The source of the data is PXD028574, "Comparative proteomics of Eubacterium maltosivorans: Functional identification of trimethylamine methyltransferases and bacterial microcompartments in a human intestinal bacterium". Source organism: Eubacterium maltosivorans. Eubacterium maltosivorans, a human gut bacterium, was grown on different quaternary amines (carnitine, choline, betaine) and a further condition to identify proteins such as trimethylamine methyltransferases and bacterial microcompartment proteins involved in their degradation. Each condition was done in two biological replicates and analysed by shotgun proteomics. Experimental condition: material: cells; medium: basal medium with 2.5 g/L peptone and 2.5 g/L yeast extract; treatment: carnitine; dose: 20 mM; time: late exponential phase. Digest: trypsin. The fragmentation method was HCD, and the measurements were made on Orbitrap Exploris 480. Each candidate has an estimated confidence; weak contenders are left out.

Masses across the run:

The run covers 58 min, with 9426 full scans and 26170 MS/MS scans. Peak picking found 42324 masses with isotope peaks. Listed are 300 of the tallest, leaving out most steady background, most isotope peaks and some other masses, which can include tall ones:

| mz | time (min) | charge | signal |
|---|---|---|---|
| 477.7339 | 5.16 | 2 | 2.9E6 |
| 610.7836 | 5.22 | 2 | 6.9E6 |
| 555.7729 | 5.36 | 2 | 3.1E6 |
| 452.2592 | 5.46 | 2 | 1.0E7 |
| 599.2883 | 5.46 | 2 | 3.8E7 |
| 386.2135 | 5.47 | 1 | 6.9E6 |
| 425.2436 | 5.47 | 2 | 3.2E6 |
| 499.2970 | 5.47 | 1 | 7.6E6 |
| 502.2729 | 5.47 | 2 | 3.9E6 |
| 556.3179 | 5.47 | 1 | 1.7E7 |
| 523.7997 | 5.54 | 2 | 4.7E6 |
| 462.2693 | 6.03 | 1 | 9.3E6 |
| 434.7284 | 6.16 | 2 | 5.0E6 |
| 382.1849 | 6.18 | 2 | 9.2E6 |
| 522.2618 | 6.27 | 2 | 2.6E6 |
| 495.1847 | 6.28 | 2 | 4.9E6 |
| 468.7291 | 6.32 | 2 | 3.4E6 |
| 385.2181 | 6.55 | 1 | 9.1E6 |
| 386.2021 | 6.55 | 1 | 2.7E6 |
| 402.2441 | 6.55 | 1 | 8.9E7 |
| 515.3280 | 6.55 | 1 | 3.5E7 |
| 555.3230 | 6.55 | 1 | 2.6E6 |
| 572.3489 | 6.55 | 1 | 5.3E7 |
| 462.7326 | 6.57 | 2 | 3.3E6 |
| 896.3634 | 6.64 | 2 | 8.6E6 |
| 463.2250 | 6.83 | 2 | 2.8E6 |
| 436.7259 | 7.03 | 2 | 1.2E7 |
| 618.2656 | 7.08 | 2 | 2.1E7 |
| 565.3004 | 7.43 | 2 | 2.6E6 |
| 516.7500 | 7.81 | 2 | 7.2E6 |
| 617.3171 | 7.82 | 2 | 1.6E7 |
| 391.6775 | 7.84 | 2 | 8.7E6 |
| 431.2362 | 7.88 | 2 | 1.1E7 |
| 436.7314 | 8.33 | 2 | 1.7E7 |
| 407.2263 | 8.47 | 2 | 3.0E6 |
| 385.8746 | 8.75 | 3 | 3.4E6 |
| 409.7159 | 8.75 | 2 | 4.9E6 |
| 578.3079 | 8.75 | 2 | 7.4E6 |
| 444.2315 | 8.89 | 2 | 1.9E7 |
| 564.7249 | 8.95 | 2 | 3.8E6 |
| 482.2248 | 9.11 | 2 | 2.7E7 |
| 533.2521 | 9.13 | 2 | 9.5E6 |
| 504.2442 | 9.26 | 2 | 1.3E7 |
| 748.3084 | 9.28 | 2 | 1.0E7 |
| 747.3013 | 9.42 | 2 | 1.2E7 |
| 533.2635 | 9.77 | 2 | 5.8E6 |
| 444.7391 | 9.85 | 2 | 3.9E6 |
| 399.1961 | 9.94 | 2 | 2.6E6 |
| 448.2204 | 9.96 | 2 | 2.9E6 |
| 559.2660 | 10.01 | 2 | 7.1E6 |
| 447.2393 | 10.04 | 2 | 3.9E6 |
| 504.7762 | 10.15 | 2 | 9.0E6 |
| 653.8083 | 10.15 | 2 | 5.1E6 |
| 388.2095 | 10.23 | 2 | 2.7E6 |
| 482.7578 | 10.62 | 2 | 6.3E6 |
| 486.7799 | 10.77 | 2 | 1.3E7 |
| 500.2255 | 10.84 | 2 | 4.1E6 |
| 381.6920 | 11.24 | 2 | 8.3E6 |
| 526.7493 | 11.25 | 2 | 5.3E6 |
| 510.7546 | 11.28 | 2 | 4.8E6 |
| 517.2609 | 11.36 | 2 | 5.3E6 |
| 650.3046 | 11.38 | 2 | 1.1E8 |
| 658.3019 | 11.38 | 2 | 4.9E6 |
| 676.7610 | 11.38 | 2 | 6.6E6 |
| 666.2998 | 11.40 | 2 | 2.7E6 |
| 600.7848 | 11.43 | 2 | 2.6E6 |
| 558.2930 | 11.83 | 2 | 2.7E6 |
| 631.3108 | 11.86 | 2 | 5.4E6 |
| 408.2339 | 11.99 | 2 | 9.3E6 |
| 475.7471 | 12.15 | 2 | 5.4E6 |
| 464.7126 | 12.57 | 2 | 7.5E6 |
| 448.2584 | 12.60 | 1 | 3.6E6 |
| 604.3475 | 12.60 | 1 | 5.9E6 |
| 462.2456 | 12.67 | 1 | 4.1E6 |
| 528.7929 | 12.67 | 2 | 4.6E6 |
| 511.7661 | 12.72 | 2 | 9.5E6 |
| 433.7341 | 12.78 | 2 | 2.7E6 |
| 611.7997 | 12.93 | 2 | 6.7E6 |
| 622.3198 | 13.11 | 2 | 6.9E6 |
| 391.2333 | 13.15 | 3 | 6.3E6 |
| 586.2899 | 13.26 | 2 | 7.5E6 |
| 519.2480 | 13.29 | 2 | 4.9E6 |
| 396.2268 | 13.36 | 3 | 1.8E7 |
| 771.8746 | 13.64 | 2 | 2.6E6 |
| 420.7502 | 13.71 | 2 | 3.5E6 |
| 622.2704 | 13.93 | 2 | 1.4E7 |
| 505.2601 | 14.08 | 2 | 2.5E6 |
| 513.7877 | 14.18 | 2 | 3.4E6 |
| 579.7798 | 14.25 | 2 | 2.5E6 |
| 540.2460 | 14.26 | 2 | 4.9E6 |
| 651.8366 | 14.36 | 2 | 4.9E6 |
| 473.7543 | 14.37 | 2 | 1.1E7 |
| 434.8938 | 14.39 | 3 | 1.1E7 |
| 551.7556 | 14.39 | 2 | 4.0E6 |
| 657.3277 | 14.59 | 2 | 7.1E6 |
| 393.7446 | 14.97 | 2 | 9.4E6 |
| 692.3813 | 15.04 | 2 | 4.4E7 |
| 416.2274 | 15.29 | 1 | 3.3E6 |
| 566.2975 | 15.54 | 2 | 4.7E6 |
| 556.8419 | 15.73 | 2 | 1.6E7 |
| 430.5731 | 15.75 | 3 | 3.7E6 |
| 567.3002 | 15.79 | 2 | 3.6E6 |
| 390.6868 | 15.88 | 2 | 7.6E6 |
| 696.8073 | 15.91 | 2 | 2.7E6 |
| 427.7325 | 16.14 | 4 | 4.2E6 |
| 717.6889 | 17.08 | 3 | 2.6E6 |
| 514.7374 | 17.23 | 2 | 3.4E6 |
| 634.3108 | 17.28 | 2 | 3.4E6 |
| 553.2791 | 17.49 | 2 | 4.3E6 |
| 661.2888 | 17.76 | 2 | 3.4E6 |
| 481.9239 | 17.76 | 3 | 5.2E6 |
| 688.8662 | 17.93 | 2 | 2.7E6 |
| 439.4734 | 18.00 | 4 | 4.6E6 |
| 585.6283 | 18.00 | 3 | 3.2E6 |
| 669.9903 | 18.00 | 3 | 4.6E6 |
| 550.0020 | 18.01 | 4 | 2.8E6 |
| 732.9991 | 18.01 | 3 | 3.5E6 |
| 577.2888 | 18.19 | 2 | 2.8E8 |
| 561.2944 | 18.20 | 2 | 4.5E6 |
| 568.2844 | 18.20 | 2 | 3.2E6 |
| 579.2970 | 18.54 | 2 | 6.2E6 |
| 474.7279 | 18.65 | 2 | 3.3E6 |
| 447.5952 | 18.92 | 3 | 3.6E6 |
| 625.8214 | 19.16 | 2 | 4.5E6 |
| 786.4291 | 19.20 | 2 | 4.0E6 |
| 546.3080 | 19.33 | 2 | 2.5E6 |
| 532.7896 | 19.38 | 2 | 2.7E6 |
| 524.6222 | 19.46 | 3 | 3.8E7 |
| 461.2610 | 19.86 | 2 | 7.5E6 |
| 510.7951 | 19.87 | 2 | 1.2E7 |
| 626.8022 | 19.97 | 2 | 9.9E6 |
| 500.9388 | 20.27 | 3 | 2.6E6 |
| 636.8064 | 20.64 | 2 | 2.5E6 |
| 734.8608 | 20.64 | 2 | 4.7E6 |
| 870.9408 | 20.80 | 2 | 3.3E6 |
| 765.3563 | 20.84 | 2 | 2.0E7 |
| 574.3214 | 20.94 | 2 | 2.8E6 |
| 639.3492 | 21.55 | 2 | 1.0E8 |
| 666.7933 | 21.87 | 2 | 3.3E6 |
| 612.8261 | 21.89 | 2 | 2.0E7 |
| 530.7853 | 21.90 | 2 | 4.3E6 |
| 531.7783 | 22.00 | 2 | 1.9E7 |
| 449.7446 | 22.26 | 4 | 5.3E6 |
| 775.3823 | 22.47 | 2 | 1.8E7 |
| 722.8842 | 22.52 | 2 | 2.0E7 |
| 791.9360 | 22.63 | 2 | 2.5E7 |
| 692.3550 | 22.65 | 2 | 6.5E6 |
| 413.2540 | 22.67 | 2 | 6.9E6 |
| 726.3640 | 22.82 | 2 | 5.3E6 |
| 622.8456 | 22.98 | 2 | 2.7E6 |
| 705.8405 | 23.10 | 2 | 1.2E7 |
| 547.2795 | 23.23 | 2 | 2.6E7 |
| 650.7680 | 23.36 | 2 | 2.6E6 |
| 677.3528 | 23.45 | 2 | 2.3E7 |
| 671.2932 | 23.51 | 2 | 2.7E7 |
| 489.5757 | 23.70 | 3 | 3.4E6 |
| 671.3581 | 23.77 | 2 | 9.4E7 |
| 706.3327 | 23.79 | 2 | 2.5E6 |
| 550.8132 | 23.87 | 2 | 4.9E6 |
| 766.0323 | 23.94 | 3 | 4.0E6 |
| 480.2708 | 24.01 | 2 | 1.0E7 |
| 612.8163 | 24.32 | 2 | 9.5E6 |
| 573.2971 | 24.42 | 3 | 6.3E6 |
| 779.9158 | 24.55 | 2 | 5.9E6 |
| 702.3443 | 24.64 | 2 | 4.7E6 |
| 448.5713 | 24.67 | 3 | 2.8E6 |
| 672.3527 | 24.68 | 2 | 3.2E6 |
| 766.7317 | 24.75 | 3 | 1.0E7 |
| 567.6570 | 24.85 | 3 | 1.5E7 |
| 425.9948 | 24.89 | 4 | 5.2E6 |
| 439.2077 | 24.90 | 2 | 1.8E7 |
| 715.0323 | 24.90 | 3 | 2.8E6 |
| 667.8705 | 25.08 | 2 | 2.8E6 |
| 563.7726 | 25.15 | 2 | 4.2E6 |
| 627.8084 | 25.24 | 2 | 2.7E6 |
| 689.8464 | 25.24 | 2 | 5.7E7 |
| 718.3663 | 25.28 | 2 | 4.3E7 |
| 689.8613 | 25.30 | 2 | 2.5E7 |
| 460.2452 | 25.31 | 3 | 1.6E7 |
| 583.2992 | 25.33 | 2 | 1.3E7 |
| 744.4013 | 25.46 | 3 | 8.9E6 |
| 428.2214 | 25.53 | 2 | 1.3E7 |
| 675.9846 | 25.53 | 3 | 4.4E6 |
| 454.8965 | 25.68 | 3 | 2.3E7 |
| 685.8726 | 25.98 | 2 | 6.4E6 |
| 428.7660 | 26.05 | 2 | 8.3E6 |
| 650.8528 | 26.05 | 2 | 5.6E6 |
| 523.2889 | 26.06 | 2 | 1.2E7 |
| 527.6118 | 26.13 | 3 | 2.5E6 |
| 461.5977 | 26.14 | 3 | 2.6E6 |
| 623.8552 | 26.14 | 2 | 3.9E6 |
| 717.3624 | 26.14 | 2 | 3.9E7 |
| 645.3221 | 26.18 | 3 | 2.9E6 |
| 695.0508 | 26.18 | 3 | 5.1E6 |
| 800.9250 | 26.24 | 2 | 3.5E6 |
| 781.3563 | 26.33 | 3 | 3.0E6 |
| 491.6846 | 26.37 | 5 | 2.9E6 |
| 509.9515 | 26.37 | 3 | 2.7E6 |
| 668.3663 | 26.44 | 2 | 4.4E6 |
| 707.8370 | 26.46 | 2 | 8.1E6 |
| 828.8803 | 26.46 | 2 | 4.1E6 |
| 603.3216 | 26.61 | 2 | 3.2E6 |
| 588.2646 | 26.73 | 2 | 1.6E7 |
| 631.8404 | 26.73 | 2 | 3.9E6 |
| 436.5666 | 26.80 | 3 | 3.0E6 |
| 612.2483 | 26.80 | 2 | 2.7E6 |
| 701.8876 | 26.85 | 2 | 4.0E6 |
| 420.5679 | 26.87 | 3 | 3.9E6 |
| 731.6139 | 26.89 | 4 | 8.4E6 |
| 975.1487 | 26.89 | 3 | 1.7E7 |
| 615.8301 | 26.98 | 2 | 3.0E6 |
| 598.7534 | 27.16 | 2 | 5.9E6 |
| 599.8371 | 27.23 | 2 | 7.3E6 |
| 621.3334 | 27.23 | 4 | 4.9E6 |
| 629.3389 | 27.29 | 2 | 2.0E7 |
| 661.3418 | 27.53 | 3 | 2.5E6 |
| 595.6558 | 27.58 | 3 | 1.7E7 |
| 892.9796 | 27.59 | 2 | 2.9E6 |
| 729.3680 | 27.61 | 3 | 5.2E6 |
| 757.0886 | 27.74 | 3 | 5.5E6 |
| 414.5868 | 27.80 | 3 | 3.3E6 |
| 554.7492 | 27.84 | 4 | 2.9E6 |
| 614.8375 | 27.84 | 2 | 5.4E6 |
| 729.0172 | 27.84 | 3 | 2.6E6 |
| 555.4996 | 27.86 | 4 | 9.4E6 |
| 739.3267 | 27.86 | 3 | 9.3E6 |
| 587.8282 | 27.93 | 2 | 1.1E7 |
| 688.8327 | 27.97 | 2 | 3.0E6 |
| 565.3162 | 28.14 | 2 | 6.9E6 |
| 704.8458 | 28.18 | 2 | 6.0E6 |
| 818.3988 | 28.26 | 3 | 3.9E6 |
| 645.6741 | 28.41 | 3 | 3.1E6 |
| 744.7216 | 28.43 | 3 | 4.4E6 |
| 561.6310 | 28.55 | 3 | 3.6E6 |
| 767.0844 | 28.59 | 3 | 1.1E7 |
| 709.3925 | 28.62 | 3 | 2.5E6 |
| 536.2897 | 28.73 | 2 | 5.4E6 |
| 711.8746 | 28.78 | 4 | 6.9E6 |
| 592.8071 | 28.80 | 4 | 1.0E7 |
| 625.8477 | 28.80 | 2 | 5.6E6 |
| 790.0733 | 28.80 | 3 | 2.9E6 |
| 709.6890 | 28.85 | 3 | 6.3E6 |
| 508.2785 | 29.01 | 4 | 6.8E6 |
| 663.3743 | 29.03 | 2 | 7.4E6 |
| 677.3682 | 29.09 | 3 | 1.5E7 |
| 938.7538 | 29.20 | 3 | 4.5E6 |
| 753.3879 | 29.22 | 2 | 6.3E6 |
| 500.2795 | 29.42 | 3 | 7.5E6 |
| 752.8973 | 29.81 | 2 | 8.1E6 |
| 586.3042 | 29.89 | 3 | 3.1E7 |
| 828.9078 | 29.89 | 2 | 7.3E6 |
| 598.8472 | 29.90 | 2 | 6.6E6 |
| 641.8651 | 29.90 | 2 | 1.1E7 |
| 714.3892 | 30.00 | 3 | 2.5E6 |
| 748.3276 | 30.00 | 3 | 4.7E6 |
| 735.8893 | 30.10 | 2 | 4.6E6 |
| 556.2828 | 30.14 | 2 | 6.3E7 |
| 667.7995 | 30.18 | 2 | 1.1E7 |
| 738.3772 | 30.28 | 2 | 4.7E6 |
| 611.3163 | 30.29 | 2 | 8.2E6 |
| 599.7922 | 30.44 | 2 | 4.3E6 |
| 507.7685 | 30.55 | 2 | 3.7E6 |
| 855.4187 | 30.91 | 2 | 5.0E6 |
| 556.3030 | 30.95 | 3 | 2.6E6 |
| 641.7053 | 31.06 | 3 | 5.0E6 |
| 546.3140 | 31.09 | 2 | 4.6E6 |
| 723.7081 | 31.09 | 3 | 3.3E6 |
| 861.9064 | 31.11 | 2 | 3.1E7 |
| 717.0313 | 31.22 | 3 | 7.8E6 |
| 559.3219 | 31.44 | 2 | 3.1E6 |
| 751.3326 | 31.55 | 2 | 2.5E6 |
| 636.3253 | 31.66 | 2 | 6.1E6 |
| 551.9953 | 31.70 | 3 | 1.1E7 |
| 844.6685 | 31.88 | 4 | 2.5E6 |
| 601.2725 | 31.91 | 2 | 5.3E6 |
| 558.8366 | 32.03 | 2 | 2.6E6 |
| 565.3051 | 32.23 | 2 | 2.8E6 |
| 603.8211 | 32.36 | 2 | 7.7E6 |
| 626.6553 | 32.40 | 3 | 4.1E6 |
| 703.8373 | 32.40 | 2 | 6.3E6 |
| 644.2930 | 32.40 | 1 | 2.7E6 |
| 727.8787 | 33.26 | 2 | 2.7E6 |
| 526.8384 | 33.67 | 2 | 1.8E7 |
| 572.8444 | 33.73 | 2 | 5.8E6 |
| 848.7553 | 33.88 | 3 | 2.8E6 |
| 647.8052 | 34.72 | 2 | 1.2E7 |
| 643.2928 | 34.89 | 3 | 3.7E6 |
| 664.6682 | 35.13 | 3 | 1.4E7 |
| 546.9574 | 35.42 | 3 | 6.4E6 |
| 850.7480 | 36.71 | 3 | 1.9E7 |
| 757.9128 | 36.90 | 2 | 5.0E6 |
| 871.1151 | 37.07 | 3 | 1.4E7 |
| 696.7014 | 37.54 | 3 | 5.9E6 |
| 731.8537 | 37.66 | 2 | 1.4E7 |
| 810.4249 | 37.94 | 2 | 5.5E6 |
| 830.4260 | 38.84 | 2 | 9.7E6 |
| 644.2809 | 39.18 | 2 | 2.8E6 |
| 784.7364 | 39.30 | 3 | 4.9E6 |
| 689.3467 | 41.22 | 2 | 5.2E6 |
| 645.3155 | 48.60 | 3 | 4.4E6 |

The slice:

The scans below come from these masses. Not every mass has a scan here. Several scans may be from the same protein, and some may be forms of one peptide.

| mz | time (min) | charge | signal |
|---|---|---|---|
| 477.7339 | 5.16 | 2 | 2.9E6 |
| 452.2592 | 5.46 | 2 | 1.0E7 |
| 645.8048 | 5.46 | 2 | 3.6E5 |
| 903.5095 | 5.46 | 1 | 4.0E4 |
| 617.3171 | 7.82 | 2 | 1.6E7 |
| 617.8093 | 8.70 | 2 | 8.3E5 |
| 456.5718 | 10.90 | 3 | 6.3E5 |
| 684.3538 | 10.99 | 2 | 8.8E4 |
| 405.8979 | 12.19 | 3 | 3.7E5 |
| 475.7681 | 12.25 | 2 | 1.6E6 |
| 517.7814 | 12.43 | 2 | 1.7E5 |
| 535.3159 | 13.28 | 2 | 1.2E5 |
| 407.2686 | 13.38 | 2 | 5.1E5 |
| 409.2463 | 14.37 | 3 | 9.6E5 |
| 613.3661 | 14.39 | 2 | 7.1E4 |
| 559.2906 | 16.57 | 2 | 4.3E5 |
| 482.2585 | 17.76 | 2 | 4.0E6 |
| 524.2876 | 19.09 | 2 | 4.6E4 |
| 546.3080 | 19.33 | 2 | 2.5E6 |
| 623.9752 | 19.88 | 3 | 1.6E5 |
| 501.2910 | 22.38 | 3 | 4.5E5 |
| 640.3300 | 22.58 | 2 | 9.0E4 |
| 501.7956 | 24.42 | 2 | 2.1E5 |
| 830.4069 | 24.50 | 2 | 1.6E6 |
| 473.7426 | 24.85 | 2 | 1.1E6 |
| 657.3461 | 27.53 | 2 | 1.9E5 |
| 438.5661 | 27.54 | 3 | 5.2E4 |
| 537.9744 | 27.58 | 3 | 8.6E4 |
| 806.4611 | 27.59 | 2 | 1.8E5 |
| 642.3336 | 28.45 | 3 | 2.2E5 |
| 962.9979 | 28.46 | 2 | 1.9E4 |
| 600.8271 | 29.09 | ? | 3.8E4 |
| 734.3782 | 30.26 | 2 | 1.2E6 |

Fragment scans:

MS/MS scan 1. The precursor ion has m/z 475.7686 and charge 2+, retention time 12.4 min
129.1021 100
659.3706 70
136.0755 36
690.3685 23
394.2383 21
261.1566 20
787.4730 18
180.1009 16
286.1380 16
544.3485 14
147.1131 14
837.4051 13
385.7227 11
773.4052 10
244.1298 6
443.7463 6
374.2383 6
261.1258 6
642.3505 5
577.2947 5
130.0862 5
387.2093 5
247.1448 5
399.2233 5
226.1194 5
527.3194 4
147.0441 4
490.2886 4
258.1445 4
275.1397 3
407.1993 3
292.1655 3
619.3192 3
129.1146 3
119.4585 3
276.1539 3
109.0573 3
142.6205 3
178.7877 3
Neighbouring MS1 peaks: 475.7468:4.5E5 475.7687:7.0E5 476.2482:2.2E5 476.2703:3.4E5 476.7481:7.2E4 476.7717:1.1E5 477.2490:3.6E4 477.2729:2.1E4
Annotation: {"147.1131": "y1", "261.1566": "y2", "374.2383": "y3", "544.3485": "y5", "659.3706": "y6", "787.4730": "y7", "394.2383": "y7++", "292.1655": "b2", "407.1993": "b3", "577.2947": "b5", "690.3685": "b6", "129.1021": "y1-H2O", "130.0862": "y1-NH3", "244.1298": "y2-NH3", "527.3194": "y5-NH3", "642.3505": "y6-NH3", "385.7227": "y7-NH3++", "275.1397": "b2-NH3", "286.1380": "internal-DGL", "399.2233": "internal-DGLL", "136.0755": "Imm-Y"}
Call: YKDGLLNK - secure
Source protein: V-type ATP synthase subunit E (CPZ25_003365, A0A4P9C4W3)

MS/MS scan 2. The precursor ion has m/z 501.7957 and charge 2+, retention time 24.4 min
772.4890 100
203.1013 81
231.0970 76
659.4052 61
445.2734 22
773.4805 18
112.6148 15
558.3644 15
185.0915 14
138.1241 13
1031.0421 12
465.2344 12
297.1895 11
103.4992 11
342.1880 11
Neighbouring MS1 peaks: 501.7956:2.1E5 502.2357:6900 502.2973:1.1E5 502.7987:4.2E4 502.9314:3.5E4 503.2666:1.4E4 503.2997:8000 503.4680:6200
Annotation: {"445.2734": "y4", "558.3644": "y5", "659.4052": "y6", "772.4890": "y7", "231.0970": "b2", "203.1013": "a2"}
Call: TELTLNALK - secure
Source protein: V-type ATP synthase subunit E (CPZ25_003365, A0A4P9C4W3)

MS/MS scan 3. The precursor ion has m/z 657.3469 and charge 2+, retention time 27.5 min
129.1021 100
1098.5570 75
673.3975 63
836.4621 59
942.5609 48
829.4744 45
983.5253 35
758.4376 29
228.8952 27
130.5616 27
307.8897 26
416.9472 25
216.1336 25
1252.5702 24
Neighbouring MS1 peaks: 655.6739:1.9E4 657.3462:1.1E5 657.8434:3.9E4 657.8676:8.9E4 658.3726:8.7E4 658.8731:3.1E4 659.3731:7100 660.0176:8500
Annotation: {"673.3975": "y6", "836.4621": "y7", "983.5253": "y8", "1098.5570": "y9", "216.1336": "b2"}
Call: SKDFYSAILNR - probable
Source protein: Nitroreductase (CPZ25_017630, A0A4P9CBU8)

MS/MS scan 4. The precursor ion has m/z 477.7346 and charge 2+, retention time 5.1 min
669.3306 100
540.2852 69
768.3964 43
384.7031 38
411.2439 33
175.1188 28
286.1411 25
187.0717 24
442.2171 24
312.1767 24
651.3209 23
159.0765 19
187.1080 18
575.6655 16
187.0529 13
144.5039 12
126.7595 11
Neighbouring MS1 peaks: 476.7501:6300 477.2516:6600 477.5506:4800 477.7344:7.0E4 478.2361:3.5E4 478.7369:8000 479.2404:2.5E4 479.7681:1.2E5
Annotation: {"175.1188": "y1", "312.1767": "y2", "411.2439": "y3", "540.2852": "y4", "669.3306": "y5", "768.3964": "y6", "384.7031": "y6++", "442.2171": "y7++", "187.0717": "b2", "286.1411": "b3", "651.3209": "y5-H2O", "159.0765": "a2"}
Call: ADVEEVHR - secure
Source protein: V-type ATP synthase subunit E (CPZ25_003365, A0A4P9C4W3)

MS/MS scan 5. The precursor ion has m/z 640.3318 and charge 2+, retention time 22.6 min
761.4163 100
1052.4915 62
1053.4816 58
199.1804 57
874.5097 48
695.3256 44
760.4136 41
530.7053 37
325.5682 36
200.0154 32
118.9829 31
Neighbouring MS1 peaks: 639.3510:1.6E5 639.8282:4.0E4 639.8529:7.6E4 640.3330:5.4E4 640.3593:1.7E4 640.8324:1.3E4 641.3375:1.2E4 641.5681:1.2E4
Annotation: none made
Call: no confident match

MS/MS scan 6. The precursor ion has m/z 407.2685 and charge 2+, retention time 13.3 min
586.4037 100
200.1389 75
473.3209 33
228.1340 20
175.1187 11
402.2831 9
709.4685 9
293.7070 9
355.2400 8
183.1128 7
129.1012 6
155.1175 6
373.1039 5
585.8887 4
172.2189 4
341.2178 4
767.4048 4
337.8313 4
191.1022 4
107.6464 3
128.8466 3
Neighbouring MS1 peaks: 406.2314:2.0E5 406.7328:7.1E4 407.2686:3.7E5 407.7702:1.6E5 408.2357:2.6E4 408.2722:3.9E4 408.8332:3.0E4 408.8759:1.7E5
Annotation: {"175.1187": "y1", "402.2831": "y3", "473.3209": "y4", "586.4037": "y5", "293.7070": "y5++", "228.1340": "b2", "341.2178": "b3", "200.1389": "a2"}
Call: NILAVKR - probable
Source protein: V-type ATP synthase subunit E (CPZ25_003365, A0A4P9C4W3)

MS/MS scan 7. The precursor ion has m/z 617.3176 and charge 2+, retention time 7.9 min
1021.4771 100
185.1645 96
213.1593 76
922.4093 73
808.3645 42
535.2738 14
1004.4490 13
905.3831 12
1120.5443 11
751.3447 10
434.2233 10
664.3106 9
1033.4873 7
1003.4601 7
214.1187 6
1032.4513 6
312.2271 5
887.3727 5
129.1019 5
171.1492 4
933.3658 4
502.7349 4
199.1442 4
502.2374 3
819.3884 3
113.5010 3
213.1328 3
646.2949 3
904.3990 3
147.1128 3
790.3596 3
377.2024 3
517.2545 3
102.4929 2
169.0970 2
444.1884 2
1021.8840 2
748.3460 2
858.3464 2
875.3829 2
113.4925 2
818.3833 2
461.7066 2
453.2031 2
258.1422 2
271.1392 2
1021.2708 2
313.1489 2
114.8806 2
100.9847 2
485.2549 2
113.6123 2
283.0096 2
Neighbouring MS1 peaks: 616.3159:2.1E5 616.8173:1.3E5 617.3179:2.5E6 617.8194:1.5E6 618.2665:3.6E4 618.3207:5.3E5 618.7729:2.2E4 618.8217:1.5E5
Annotation: {"147.1128": "y1", "377.2024": "y3", "434.2233": "y4", "535.2738": "y5", "664.3106": "y6", "751.3447": "y7", "808.3645": "y8", "922.4093": "y9", "461.7066": "y9++", "1021.4771": "y10", "1120.5443": "y11", "213.1593": "b2", "312.2271": "b3", "129.1019": "y1-H2O", "258.1422": "y2-H2O", "790.3596": "y8-H2O", "904.3990": "y9-H2O", "905.3831": "y9-NH3", "1003.4601": "y10-H2O", "1004.4490": "y10-NH3", "502.2374": "y10-H2O++", "185.1645": "a2", "171.1492": "internal-VV-CO", "199.1442": "internal-VV", "214.1187": "internal-VN", "271.1392": "internal-VNG", "502.7349": "y10-H2O++ iso1"}
Call: IVVNGSETGTEK - secure
Source protein: V-type ATP synthase subunit E (CPZ25_003365, A0A4P9C4W3)

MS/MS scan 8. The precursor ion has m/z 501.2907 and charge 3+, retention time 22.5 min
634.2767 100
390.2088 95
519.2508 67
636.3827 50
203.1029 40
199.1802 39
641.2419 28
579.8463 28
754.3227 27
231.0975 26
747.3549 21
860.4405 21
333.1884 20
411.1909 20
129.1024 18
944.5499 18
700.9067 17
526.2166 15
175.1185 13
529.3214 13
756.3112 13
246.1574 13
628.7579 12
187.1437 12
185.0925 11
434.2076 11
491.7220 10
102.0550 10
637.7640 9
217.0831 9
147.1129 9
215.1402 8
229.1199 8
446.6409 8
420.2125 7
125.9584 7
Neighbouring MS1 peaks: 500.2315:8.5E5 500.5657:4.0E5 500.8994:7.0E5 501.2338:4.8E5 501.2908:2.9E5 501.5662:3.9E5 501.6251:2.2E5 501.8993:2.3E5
Annotation: {"147.1129": "y1", "944.5499": "y8", "529.3214": "y9++", "579.8463": "y10++", "636.3827": "y11++", "700.9067": "y12++", "231.0975": "b2", "129.1024": "y1-H2O", "203.1029": "a2", "102.0550": "Imm-E"}
Call: TELTLNALKNKEK - secure
Source protein: V-type ATP synthase subunit E (CPZ25_003365, A0A4P9C4W3)

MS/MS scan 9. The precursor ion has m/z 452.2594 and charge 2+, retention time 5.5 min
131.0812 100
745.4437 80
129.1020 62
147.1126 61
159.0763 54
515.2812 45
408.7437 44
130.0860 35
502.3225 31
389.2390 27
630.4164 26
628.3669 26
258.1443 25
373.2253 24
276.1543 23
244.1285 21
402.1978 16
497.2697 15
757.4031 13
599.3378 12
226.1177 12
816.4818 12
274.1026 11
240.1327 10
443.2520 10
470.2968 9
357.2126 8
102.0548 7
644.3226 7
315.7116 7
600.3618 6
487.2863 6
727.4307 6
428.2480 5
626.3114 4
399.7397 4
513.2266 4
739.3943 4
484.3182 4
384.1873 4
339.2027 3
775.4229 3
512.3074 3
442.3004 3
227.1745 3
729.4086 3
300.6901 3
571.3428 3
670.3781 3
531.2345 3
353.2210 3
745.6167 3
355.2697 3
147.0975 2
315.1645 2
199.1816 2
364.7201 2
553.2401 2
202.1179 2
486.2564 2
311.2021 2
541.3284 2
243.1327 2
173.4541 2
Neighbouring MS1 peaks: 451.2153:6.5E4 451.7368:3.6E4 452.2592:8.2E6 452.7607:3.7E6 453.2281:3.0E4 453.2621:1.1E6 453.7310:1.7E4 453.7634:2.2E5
Annotation: {"147.1126": "y1", "276.1543": "y2", "389.2390": "y3", "502.3225": "y4", "630.4164": "y5", "315.7116": "y5++", "745.4437": "y6", "373.2253": "y6++", "816.4818": "y7", "408.7437": "y7++", "159.0763": "b2", "274.1026": "b3", "402.1978": "b4", "515.2812": "b5", "258.1443": "b5++", "628.3669": "b6", "757.4031": "b7", "129.1020": "y1-H2O", "130.0860": "y1-NH3", "727.4307": "y6-H2O", "399.7397": "y7-H2O++", "384.1873": "b4-H2O", "497.2697": "b5-H2O", "739.3943": "b7-H2O", "131.0812": "a2", "487.2863": "a5", "729.4086": "a7", "443.2520": "prec-H2O++", "199.1816": "internal-II-CO", "227.1745": "internal-II", "243.1327": "internal-IE", "244.1285": "internal-DK", "315.1645": "internal-ADK", "355.2697": "internal-KII", "357.2126": "internal-DKI", "428.2480": "internal-ADKI", "470.2968": "internal-DKII", "102.0548": "Imm-E"}
Call: SADKIIEK - secure
Source protein: V-type ATP synthase subunit E (CPZ25_003365, A0A4P9C4W3)

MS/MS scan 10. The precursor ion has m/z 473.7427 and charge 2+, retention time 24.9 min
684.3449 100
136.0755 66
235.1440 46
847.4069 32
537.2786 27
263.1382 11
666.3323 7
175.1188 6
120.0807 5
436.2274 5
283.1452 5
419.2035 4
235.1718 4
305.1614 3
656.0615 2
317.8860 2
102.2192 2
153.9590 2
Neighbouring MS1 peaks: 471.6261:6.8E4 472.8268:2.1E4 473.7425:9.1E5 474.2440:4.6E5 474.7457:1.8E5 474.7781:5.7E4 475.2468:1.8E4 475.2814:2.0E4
Annotation: {"175.1188": "y1", "436.2274": "y3", "537.2786": "y4", "684.3449": "y5", "847.4069": "y6", "263.1382": "b2", "305.1614": "y2-NH3", "419.2035": "y3-NH3", "666.3323": "y5-H2O", "235.1440": "a2", "120.0807": "Imm-F", "136.0755": "Imm-Y"}
Call: VYFTNFR - secure
Source protein: DUF362 domain-containing protein (CPZ25_005940, A0A2A5T8E3)

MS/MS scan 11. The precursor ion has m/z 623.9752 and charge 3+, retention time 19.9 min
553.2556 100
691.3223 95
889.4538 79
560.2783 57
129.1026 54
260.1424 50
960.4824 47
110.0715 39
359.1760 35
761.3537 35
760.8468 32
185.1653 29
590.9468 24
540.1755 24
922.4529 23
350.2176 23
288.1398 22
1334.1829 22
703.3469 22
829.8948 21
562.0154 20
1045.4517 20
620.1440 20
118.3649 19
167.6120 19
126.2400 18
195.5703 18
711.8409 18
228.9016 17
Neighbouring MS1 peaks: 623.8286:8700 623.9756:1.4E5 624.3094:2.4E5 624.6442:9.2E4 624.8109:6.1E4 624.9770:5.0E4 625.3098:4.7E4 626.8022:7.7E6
Annotation: {"560.2783": "y5", "691.3223": "y6", "703.3469": "y13++", "760.8468": "y14++", "553.2556": "y15+++", "350.2176": "b3", "922.4529": "b9", "185.1653": "a2", "110.0715": "Imm-H", "761.3537": "y14++ iso1"}
Call: VLHDASLADEKMAENAR - probable
Source protein: ATPase (CPZ25_003350, A0A4P9C534)

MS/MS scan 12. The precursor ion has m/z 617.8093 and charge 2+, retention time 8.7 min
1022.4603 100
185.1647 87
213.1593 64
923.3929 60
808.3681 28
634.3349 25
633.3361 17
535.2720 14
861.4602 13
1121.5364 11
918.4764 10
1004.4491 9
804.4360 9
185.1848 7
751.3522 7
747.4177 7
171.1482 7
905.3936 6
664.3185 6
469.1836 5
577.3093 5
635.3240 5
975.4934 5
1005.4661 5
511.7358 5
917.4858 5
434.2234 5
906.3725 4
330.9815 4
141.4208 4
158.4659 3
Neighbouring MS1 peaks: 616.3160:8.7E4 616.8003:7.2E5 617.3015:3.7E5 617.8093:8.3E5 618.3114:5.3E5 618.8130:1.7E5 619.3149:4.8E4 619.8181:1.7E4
Compared with scan 7, this peptide measures about 0.98 Da heavier. Recurring here: scan 7's b2, y4, y5, y6, y7 and y8. Moved by the same mass: that scan's y9 to 923.3929, y10 to 1022.4603, y11 to 1121.5364.
Annotation: {"434.2234": "y4", "535.2720": "y5", "664.3185": "y6", "751.3522": "y7", "808.3681": "y8", "923.3929": "y9", "1022.4603": "y10", "511.7358": "y10++", "1121.5364": "y11", "213.1593": "b2", "905.3936": "y9-H2O", "906.3725": "y9-NH3", "1004.4491": "y10-H2O", "185.1647": "a2"}
Call: IVVN[+0.9840]GSETGTEK - secure
Source protein: V-type ATP synthase subunit E (CPZ25_003365, A0A4P9C4W3)

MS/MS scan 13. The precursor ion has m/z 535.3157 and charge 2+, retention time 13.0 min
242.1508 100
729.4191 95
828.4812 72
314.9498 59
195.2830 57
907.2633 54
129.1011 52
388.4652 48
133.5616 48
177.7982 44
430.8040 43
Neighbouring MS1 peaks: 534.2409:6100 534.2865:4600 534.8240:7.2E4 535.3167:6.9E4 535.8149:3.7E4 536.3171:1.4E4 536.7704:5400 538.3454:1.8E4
Annotation: {"729.4191": "y6", "828.4812": "y7", "242.1508": "b2", "129.1011": "y1-H2O"}
Call: LQVPEKDIK - probable
Source protein: V-type ATP synthase subunit E (CPZ25_003365, A0A4P9C4W3)

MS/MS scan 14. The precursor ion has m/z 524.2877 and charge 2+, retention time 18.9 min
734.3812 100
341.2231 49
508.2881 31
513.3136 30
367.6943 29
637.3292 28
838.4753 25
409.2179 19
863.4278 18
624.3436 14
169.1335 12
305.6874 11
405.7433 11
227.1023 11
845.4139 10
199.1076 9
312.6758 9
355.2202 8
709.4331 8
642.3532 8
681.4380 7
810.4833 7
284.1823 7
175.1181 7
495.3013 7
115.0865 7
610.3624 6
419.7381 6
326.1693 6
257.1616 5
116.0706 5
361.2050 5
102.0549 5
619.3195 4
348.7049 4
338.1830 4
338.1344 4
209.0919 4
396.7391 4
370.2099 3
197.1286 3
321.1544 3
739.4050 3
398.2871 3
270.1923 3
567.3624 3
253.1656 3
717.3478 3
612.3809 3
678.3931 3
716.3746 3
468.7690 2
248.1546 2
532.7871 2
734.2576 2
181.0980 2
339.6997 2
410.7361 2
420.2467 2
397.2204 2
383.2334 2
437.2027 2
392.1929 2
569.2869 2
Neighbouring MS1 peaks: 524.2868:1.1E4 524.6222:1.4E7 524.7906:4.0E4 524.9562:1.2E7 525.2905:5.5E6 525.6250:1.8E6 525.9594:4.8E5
Annotation: none made
Call: unknown
Part of the spectrum fits: LRKDPVEPEVAYR [z=3] - y1 175.1181, b2 270.1923, y2 338.1830, b3 398.2871, y3 409.2179, y4 508.2881, b4 513.3136, y5 637.3292, b6 709.4331, y6 734.3812, b7 838.4753, y7 863.4278

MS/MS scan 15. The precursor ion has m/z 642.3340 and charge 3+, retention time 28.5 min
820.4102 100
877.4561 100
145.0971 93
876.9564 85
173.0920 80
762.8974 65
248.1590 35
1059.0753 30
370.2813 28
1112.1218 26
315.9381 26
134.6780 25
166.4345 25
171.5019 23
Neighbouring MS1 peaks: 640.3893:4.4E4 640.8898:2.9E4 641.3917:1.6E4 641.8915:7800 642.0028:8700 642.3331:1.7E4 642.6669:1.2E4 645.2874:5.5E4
Annotation: {"248.1590": "y2", "762.8974": "y13++", "820.4102": "y14++", "876.9564": "y15++", "173.0920": "b2", "145.0971": "a2", "877.4561": "y15++ iso1"}
Call: TALDTLDESRYEALVTK - probable
Source protein: V-type ATP synthase subunit E (CPZ25_003365, A0A4P9C4W3)

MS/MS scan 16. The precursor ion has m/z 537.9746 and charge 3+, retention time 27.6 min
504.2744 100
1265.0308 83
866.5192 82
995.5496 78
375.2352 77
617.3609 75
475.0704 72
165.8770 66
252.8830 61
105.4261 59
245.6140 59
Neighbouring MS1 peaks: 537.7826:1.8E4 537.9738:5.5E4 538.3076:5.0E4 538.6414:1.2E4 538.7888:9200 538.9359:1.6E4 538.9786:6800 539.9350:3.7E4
Annotation: {"375.2352": "y3", "504.2744": "y4", "617.3609": "y5", "995.5496": "b9"}
Call: VIRPLTDAEIESIR - probable
Source protein: Gamma carbonic anhydrase family protein (CPZ25_015225, A0A4P9CD02)

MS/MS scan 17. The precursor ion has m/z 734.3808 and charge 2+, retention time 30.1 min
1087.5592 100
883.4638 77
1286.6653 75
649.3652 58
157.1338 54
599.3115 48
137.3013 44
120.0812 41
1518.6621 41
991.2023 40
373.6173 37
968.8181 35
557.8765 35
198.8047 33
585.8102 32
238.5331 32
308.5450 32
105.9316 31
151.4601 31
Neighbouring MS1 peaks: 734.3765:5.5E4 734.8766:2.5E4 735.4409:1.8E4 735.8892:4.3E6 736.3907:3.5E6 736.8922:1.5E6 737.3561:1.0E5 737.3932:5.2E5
Annotation: none made
Call: not identified

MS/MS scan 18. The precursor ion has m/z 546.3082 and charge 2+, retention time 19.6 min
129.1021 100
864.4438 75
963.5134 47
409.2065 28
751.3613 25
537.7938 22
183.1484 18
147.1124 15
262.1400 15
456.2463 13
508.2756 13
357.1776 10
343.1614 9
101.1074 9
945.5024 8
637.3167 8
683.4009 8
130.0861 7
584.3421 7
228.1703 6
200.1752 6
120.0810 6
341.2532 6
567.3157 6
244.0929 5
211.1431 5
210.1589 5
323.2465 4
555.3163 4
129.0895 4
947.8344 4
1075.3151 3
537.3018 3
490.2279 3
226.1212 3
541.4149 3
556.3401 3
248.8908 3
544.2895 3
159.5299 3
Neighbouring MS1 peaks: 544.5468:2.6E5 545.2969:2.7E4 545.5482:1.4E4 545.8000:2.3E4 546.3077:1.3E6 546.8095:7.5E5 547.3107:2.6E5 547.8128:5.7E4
Annotation: {"147.1124": "y1", "262.1400": "y2", "409.2065": "y3", "508.2756": "y4", "637.3167": "y5", "751.3613": "y6", "864.4438": "y7", "963.5134": "y8", "228.1703": "b2", "341.2532": "b3", "584.3421": "b5", "683.4009": "b6", "945.5024": "b8", "129.1021": "y1-H2O", "130.0861": "y1-NH3", "210.1589": "b2-H2O", "211.1431": "b2-NH3", "323.2465": "b3-H2O", "567.3157": "b5-NH3", "101.1074": "a1", "200.1752": "a2", "556.3401": "a5", "537.3018": "prec-H2O++", "537.7938": "prec-NH3++", "244.0929": "internal-NE", "343.1614": "internal-NEV", "357.1776": "internal-INE", "456.2463": "internal-VINE", "490.2279": "internal-NEVF", "120.0810": "Imm-F"}
Call: KVINEVFDK - secure
Source protein: V-type ATP synthase subunit E (CPZ25_003365, A0A4P9C4W3)

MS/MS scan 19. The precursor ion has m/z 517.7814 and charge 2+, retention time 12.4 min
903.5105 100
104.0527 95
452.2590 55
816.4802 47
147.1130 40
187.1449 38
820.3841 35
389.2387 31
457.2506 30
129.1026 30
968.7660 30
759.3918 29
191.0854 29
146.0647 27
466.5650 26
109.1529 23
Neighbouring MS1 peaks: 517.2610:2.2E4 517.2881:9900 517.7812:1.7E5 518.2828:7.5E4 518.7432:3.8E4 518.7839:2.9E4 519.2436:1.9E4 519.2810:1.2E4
Against scan 9, the neutral mass is about 131.04 Da heavier. Recurring here: scan 9's y1, y3 and y7.
Annotation: {"147.1130": "y1", "389.2387": "y3", "816.4802": "y7", "903.5105": "y8", "452.2590": "y8++", "129.1026": "y1-H2O", "191.0854": "a2", "104.0527": "Imm-M"}
Call: MSADKIIEK - secure
Source protein: V-type ATP synthase subunit E (CPZ25_003365, A0A4P9C4W3)

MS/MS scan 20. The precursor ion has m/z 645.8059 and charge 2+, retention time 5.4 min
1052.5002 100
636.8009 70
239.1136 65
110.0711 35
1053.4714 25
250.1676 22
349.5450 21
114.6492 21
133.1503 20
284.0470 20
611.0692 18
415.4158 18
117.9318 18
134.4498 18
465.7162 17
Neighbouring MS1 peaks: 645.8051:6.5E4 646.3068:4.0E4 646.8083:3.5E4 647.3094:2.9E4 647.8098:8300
Annotation: {"1052.5002": "y10", "239.1136": "b2", "636.8009": "prec-H2O++", "110.0711": "Imm-H"}
Call: HTPSAFNSQSSK - uncertain
Source protein: Nitroreductase (CPZ25_017630, A0A4P9CBU8), if the peptide is right

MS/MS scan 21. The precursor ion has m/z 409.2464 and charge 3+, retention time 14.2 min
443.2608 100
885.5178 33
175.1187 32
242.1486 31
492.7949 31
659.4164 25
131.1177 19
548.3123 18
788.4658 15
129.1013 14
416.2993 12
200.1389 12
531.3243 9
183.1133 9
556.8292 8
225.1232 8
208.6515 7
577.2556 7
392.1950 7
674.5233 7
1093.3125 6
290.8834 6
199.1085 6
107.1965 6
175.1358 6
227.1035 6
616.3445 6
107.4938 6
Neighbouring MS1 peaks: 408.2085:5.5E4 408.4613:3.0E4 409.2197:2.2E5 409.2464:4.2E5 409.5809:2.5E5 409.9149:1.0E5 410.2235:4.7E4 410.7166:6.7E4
Annotation: {"175.1187": "y1", "416.2993": "y3", "208.6515": "y3++", "531.3243": "y4", "659.4164": "y5", "788.4658": "y6", "885.5178": "y7", "443.2608": "y7++", "492.7949": "y8++", "556.8292": "y9++", "242.1486": "b2", "200.1389": "y3-NH3++", "548.3123": "y9-NH3++", "225.1232": "b2-NH3", "199.1085": "internal-PE-CO", "227.1035": "internal-PE"}
Call: LQVPEKDIKR - secure
Source protein: V-type ATP synthase subunit E (CPZ25_003365, A0A4P9C4W3)

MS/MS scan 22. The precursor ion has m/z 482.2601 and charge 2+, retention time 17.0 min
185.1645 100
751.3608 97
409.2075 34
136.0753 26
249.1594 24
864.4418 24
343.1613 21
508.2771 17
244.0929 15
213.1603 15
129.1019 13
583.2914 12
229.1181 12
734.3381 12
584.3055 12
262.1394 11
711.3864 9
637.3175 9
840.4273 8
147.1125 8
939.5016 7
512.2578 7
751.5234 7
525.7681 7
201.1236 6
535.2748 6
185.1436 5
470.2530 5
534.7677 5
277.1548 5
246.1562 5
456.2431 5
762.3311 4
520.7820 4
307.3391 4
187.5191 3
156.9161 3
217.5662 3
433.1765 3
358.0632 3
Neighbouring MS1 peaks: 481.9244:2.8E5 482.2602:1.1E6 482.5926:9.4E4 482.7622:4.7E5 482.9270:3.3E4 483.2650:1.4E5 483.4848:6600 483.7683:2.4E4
Relative to scan 18, this peptide measures about 128.10 Da lighter. The peaks in common include scan 18's y1, y2, y3, y4, y5, y6 and y7. Shifted by that mass: scan 18's b3 to 213.1603 (b2 here), b5 to 456.2431 (b4 here).
Annotation: {"147.1125": "y1", "262.1394": "y2", "409.2075": "y3", "508.2771": "y4", "637.3175": "y5", "751.3608": "y6", "864.4418": "y7", "213.1603": "b2", "456.2431": "b4", "129.1019": "y1-H2O", "734.3381": "y6-NH3", "185.1645": "a2", "201.1236": "internal-EV-CO", "229.1181": "internal-EV", "244.0929": "internal-NE", "343.1613": "internal-NEV"}
Call: VINEVFDK - secure
Source protein: V-type ATP synthase subunit E (CPZ25_003365, A0A4P9C4W3)
Likely interfering peptide: YIVEVEKAHEAR [z=3] - y2 246.1562, b2 277.1548, y4 512.2578, y5 583.2914, y6 711.3864, y7 840.4273, y8 939.5016

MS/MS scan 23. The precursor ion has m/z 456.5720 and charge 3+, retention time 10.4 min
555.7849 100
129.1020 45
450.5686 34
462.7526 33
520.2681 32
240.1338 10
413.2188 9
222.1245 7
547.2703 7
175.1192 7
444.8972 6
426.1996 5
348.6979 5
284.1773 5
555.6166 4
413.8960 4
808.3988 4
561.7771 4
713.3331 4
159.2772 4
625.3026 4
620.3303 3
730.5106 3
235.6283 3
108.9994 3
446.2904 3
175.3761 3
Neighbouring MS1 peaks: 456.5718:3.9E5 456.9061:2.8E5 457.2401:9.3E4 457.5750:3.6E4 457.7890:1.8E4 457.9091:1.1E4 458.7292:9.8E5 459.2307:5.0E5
Annotation: {"175.1192": "y1", "284.1773": "y4++", "348.6979": "y5++", "413.2188": "y6++", "462.7526": "y7++", "520.2681": "y8++", "555.7849": "y9++", "808.3988": "y6-NH3", "547.2703": "y9-NH3++", "240.1338": "b2-H2O", "426.1996": "b4-H2O", "450.5686": "prec-H2O+++"}
Call: EKADVEEVHRR - secure
Source protein: V-type ATP synthase subunit E (CPZ25_003365, A0A4P9C4W3)

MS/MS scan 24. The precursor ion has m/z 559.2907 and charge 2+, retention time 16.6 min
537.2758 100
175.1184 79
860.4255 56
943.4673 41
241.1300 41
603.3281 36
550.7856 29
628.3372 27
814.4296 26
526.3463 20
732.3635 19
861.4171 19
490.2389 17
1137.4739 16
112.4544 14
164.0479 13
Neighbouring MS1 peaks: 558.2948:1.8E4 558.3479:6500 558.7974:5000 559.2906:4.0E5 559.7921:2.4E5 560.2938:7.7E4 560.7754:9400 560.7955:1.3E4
Annotation: {"175.1184": "y1", "490.2389": "y3", "603.3281": "y4", "732.3635": "y5", "860.4255": "y6", "628.3372": "b5", "814.4296": "b6", "943.4673": "b7", "241.1300": "b2-NH3", "550.7856": "prec-NH3++"}
Call: TRQEIWER - secure
Source protein: Carbon monoxide dehydrogenase (cooS, A0A4P9CC47)

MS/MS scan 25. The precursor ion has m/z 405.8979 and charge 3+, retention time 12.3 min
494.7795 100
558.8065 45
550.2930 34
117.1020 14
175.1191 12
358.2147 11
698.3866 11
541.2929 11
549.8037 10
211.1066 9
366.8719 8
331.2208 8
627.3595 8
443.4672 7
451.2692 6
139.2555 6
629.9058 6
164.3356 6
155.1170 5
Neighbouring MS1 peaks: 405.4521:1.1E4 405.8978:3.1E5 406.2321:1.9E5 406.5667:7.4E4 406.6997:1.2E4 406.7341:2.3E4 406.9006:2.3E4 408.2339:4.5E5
Annotation: {"175.1191": "y1", "331.2208": "y2", "358.2147": "y6++", "451.2692": "y8++", "494.7795": "y9++", "558.8065": "y10++", "627.3595": "y5-NH3", "698.3866": "y6-NH3", "549.8037": "y10-H2O++", "550.2930": "y10-NH3++", "211.1066": "b2-NH3"}
Call: VQSSVAAIERR - secure
Source protein: V-type ATP synthase subunit E (CPZ25_003365, A0A4P9C4W3)

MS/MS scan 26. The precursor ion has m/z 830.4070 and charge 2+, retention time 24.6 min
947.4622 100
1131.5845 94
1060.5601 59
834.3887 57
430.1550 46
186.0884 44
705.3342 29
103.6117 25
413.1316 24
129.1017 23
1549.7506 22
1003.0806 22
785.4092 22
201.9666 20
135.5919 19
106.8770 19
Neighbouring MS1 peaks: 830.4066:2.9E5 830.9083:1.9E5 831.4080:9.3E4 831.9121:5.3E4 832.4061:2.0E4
Annotation: {"705.3342": "y6", "834.3887": "y7", "947.4622": "y8", "1060.5601": "y9", "1131.5845": "y10", "186.0884": "b2", "430.1550": "b4", "129.1017": "y1-H2O", "413.1316": "b4-NH3"}
Call: ANEDVALIEQETAEK - secure
Source protein: V-type ATP synthase subunit E (CPZ25_003365, A0A4P9C4W3)

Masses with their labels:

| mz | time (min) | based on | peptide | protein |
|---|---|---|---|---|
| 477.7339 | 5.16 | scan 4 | ADVEEVHR | V-type ATP synthase subunit E (A0A4P9C4W3) |
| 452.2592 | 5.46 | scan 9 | SADKIIEK | V-type ATP synthase subunit E (A0A4P9C4W3) |
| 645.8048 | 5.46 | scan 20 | HTPSAFNSQSSK (uncertain) | Nitroreductase (A0A4P9CBU8), if the peptide is right |
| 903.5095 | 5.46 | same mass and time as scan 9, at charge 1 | SADKIIEK | V-type ATP synthase subunit E (A0A4P9C4W3) |
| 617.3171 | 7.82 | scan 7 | IVVNGSETGTEK | V-type ATP synthase subunit E (A0A4P9C4W3) |
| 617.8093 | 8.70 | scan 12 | IVVN[+0.9840]GSETGTEK | V-type ATP synthase subunit E (A0A4P9C4W3) |
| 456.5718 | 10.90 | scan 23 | EKADVEEVHRR | V-type ATP synthase subunit E (A0A4P9C4W3) |
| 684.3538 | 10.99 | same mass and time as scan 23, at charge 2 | EKADVEEVHRR | V-type ATP synthase subunit E (A0A4P9C4W3) |
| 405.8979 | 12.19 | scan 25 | VQSSVAAIERR | V-type ATP synthase subunit E (A0A4P9C4W3) |
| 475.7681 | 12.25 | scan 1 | YKDGLLNK | V-type ATP synthase subunit E (A0A4P9C4W3) |
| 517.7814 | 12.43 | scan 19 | MSADKIIEK | V-type ATP synthase subunit E (A0A4P9C4W3) |
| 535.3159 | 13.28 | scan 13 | LQVPEKDIK | V-type ATP synthase subunit E (A0A4P9C4W3) |
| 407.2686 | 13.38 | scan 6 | NILAVKR | V-type ATP synthase subunit E (A0A4P9C4W3) |
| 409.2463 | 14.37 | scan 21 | LQVPEKDIKR | V-type ATP synthase subunit E (A0A4P9C4W3) |
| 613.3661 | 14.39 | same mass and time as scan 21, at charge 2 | LQVPEKDIKR | V-type ATP synthase subunit E (A0A4P9C4W3) |
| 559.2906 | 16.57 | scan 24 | TRQEIWER | cooS |
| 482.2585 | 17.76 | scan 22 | VINEVFDK | V-type ATP synthase subunit E (A0A4P9C4W3) |
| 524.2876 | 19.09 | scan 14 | unknown | - |
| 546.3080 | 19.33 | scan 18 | KVINEVFDK | V-type ATP synthase subunit E (A0A4P9C4W3) |
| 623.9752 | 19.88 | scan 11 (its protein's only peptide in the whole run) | VLHDASLADEKMAENAR | ATPase (A0A4P9C534) (rests on one peptide) |
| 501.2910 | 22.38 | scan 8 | TELTLNALKNKEK | V-type ATP synthase subunit E (A0A4P9C4W3) |
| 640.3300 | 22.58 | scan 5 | unknown | - |
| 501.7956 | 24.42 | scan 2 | TELTLNALK | V-type ATP synthase subunit E (A0A4P9C4W3) |
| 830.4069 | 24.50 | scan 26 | ANEDVALIEQETAEK | V-type ATP synthase subunit E (A0A4P9C4W3) |
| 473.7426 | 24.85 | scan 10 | VYFTNFR | DUF362 domain-containing protein (A0A2A5T8E3) |
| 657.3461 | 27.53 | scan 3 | SKDFYSAILNR | Nitroreductase (A0A4P9CBU8) |
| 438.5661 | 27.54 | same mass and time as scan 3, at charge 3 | SKDFYSAILNR | Nitroreductase (A0A4P9CBU8) |
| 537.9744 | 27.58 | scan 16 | VIRPLTDAEIESIR | Gamma carbonic anhydrase family protein (A0A4P9CD02) |
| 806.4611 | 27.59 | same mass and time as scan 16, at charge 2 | VIRPLTDAEIESIR | Gamma carbonic anhydrase family protein (A0A4P9CD02) |
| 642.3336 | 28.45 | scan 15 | TALDTLDESRYEALVTK | V-type ATP synthase subunit E (A0A4P9C4W3) |
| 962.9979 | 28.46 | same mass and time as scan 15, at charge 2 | TALDTLDESRYEALVTK | V-type ATP synthase subunit E (A0A4P9C4W3) |
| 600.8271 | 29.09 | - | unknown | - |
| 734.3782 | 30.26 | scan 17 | unknown | - |

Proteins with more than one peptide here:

- Scans 1, 2, 4, 6, 7, 8, 9, 12, 13, 15, 18, 19, 21, 22, 23, 25 and 26: 16 peptides of V-type ATP synthase subunit E (CPZ25_003365, A0A4P9C4W3). These scans cover residues 1-9, 14-61, 73-88 and 91-137 of its 201 residues.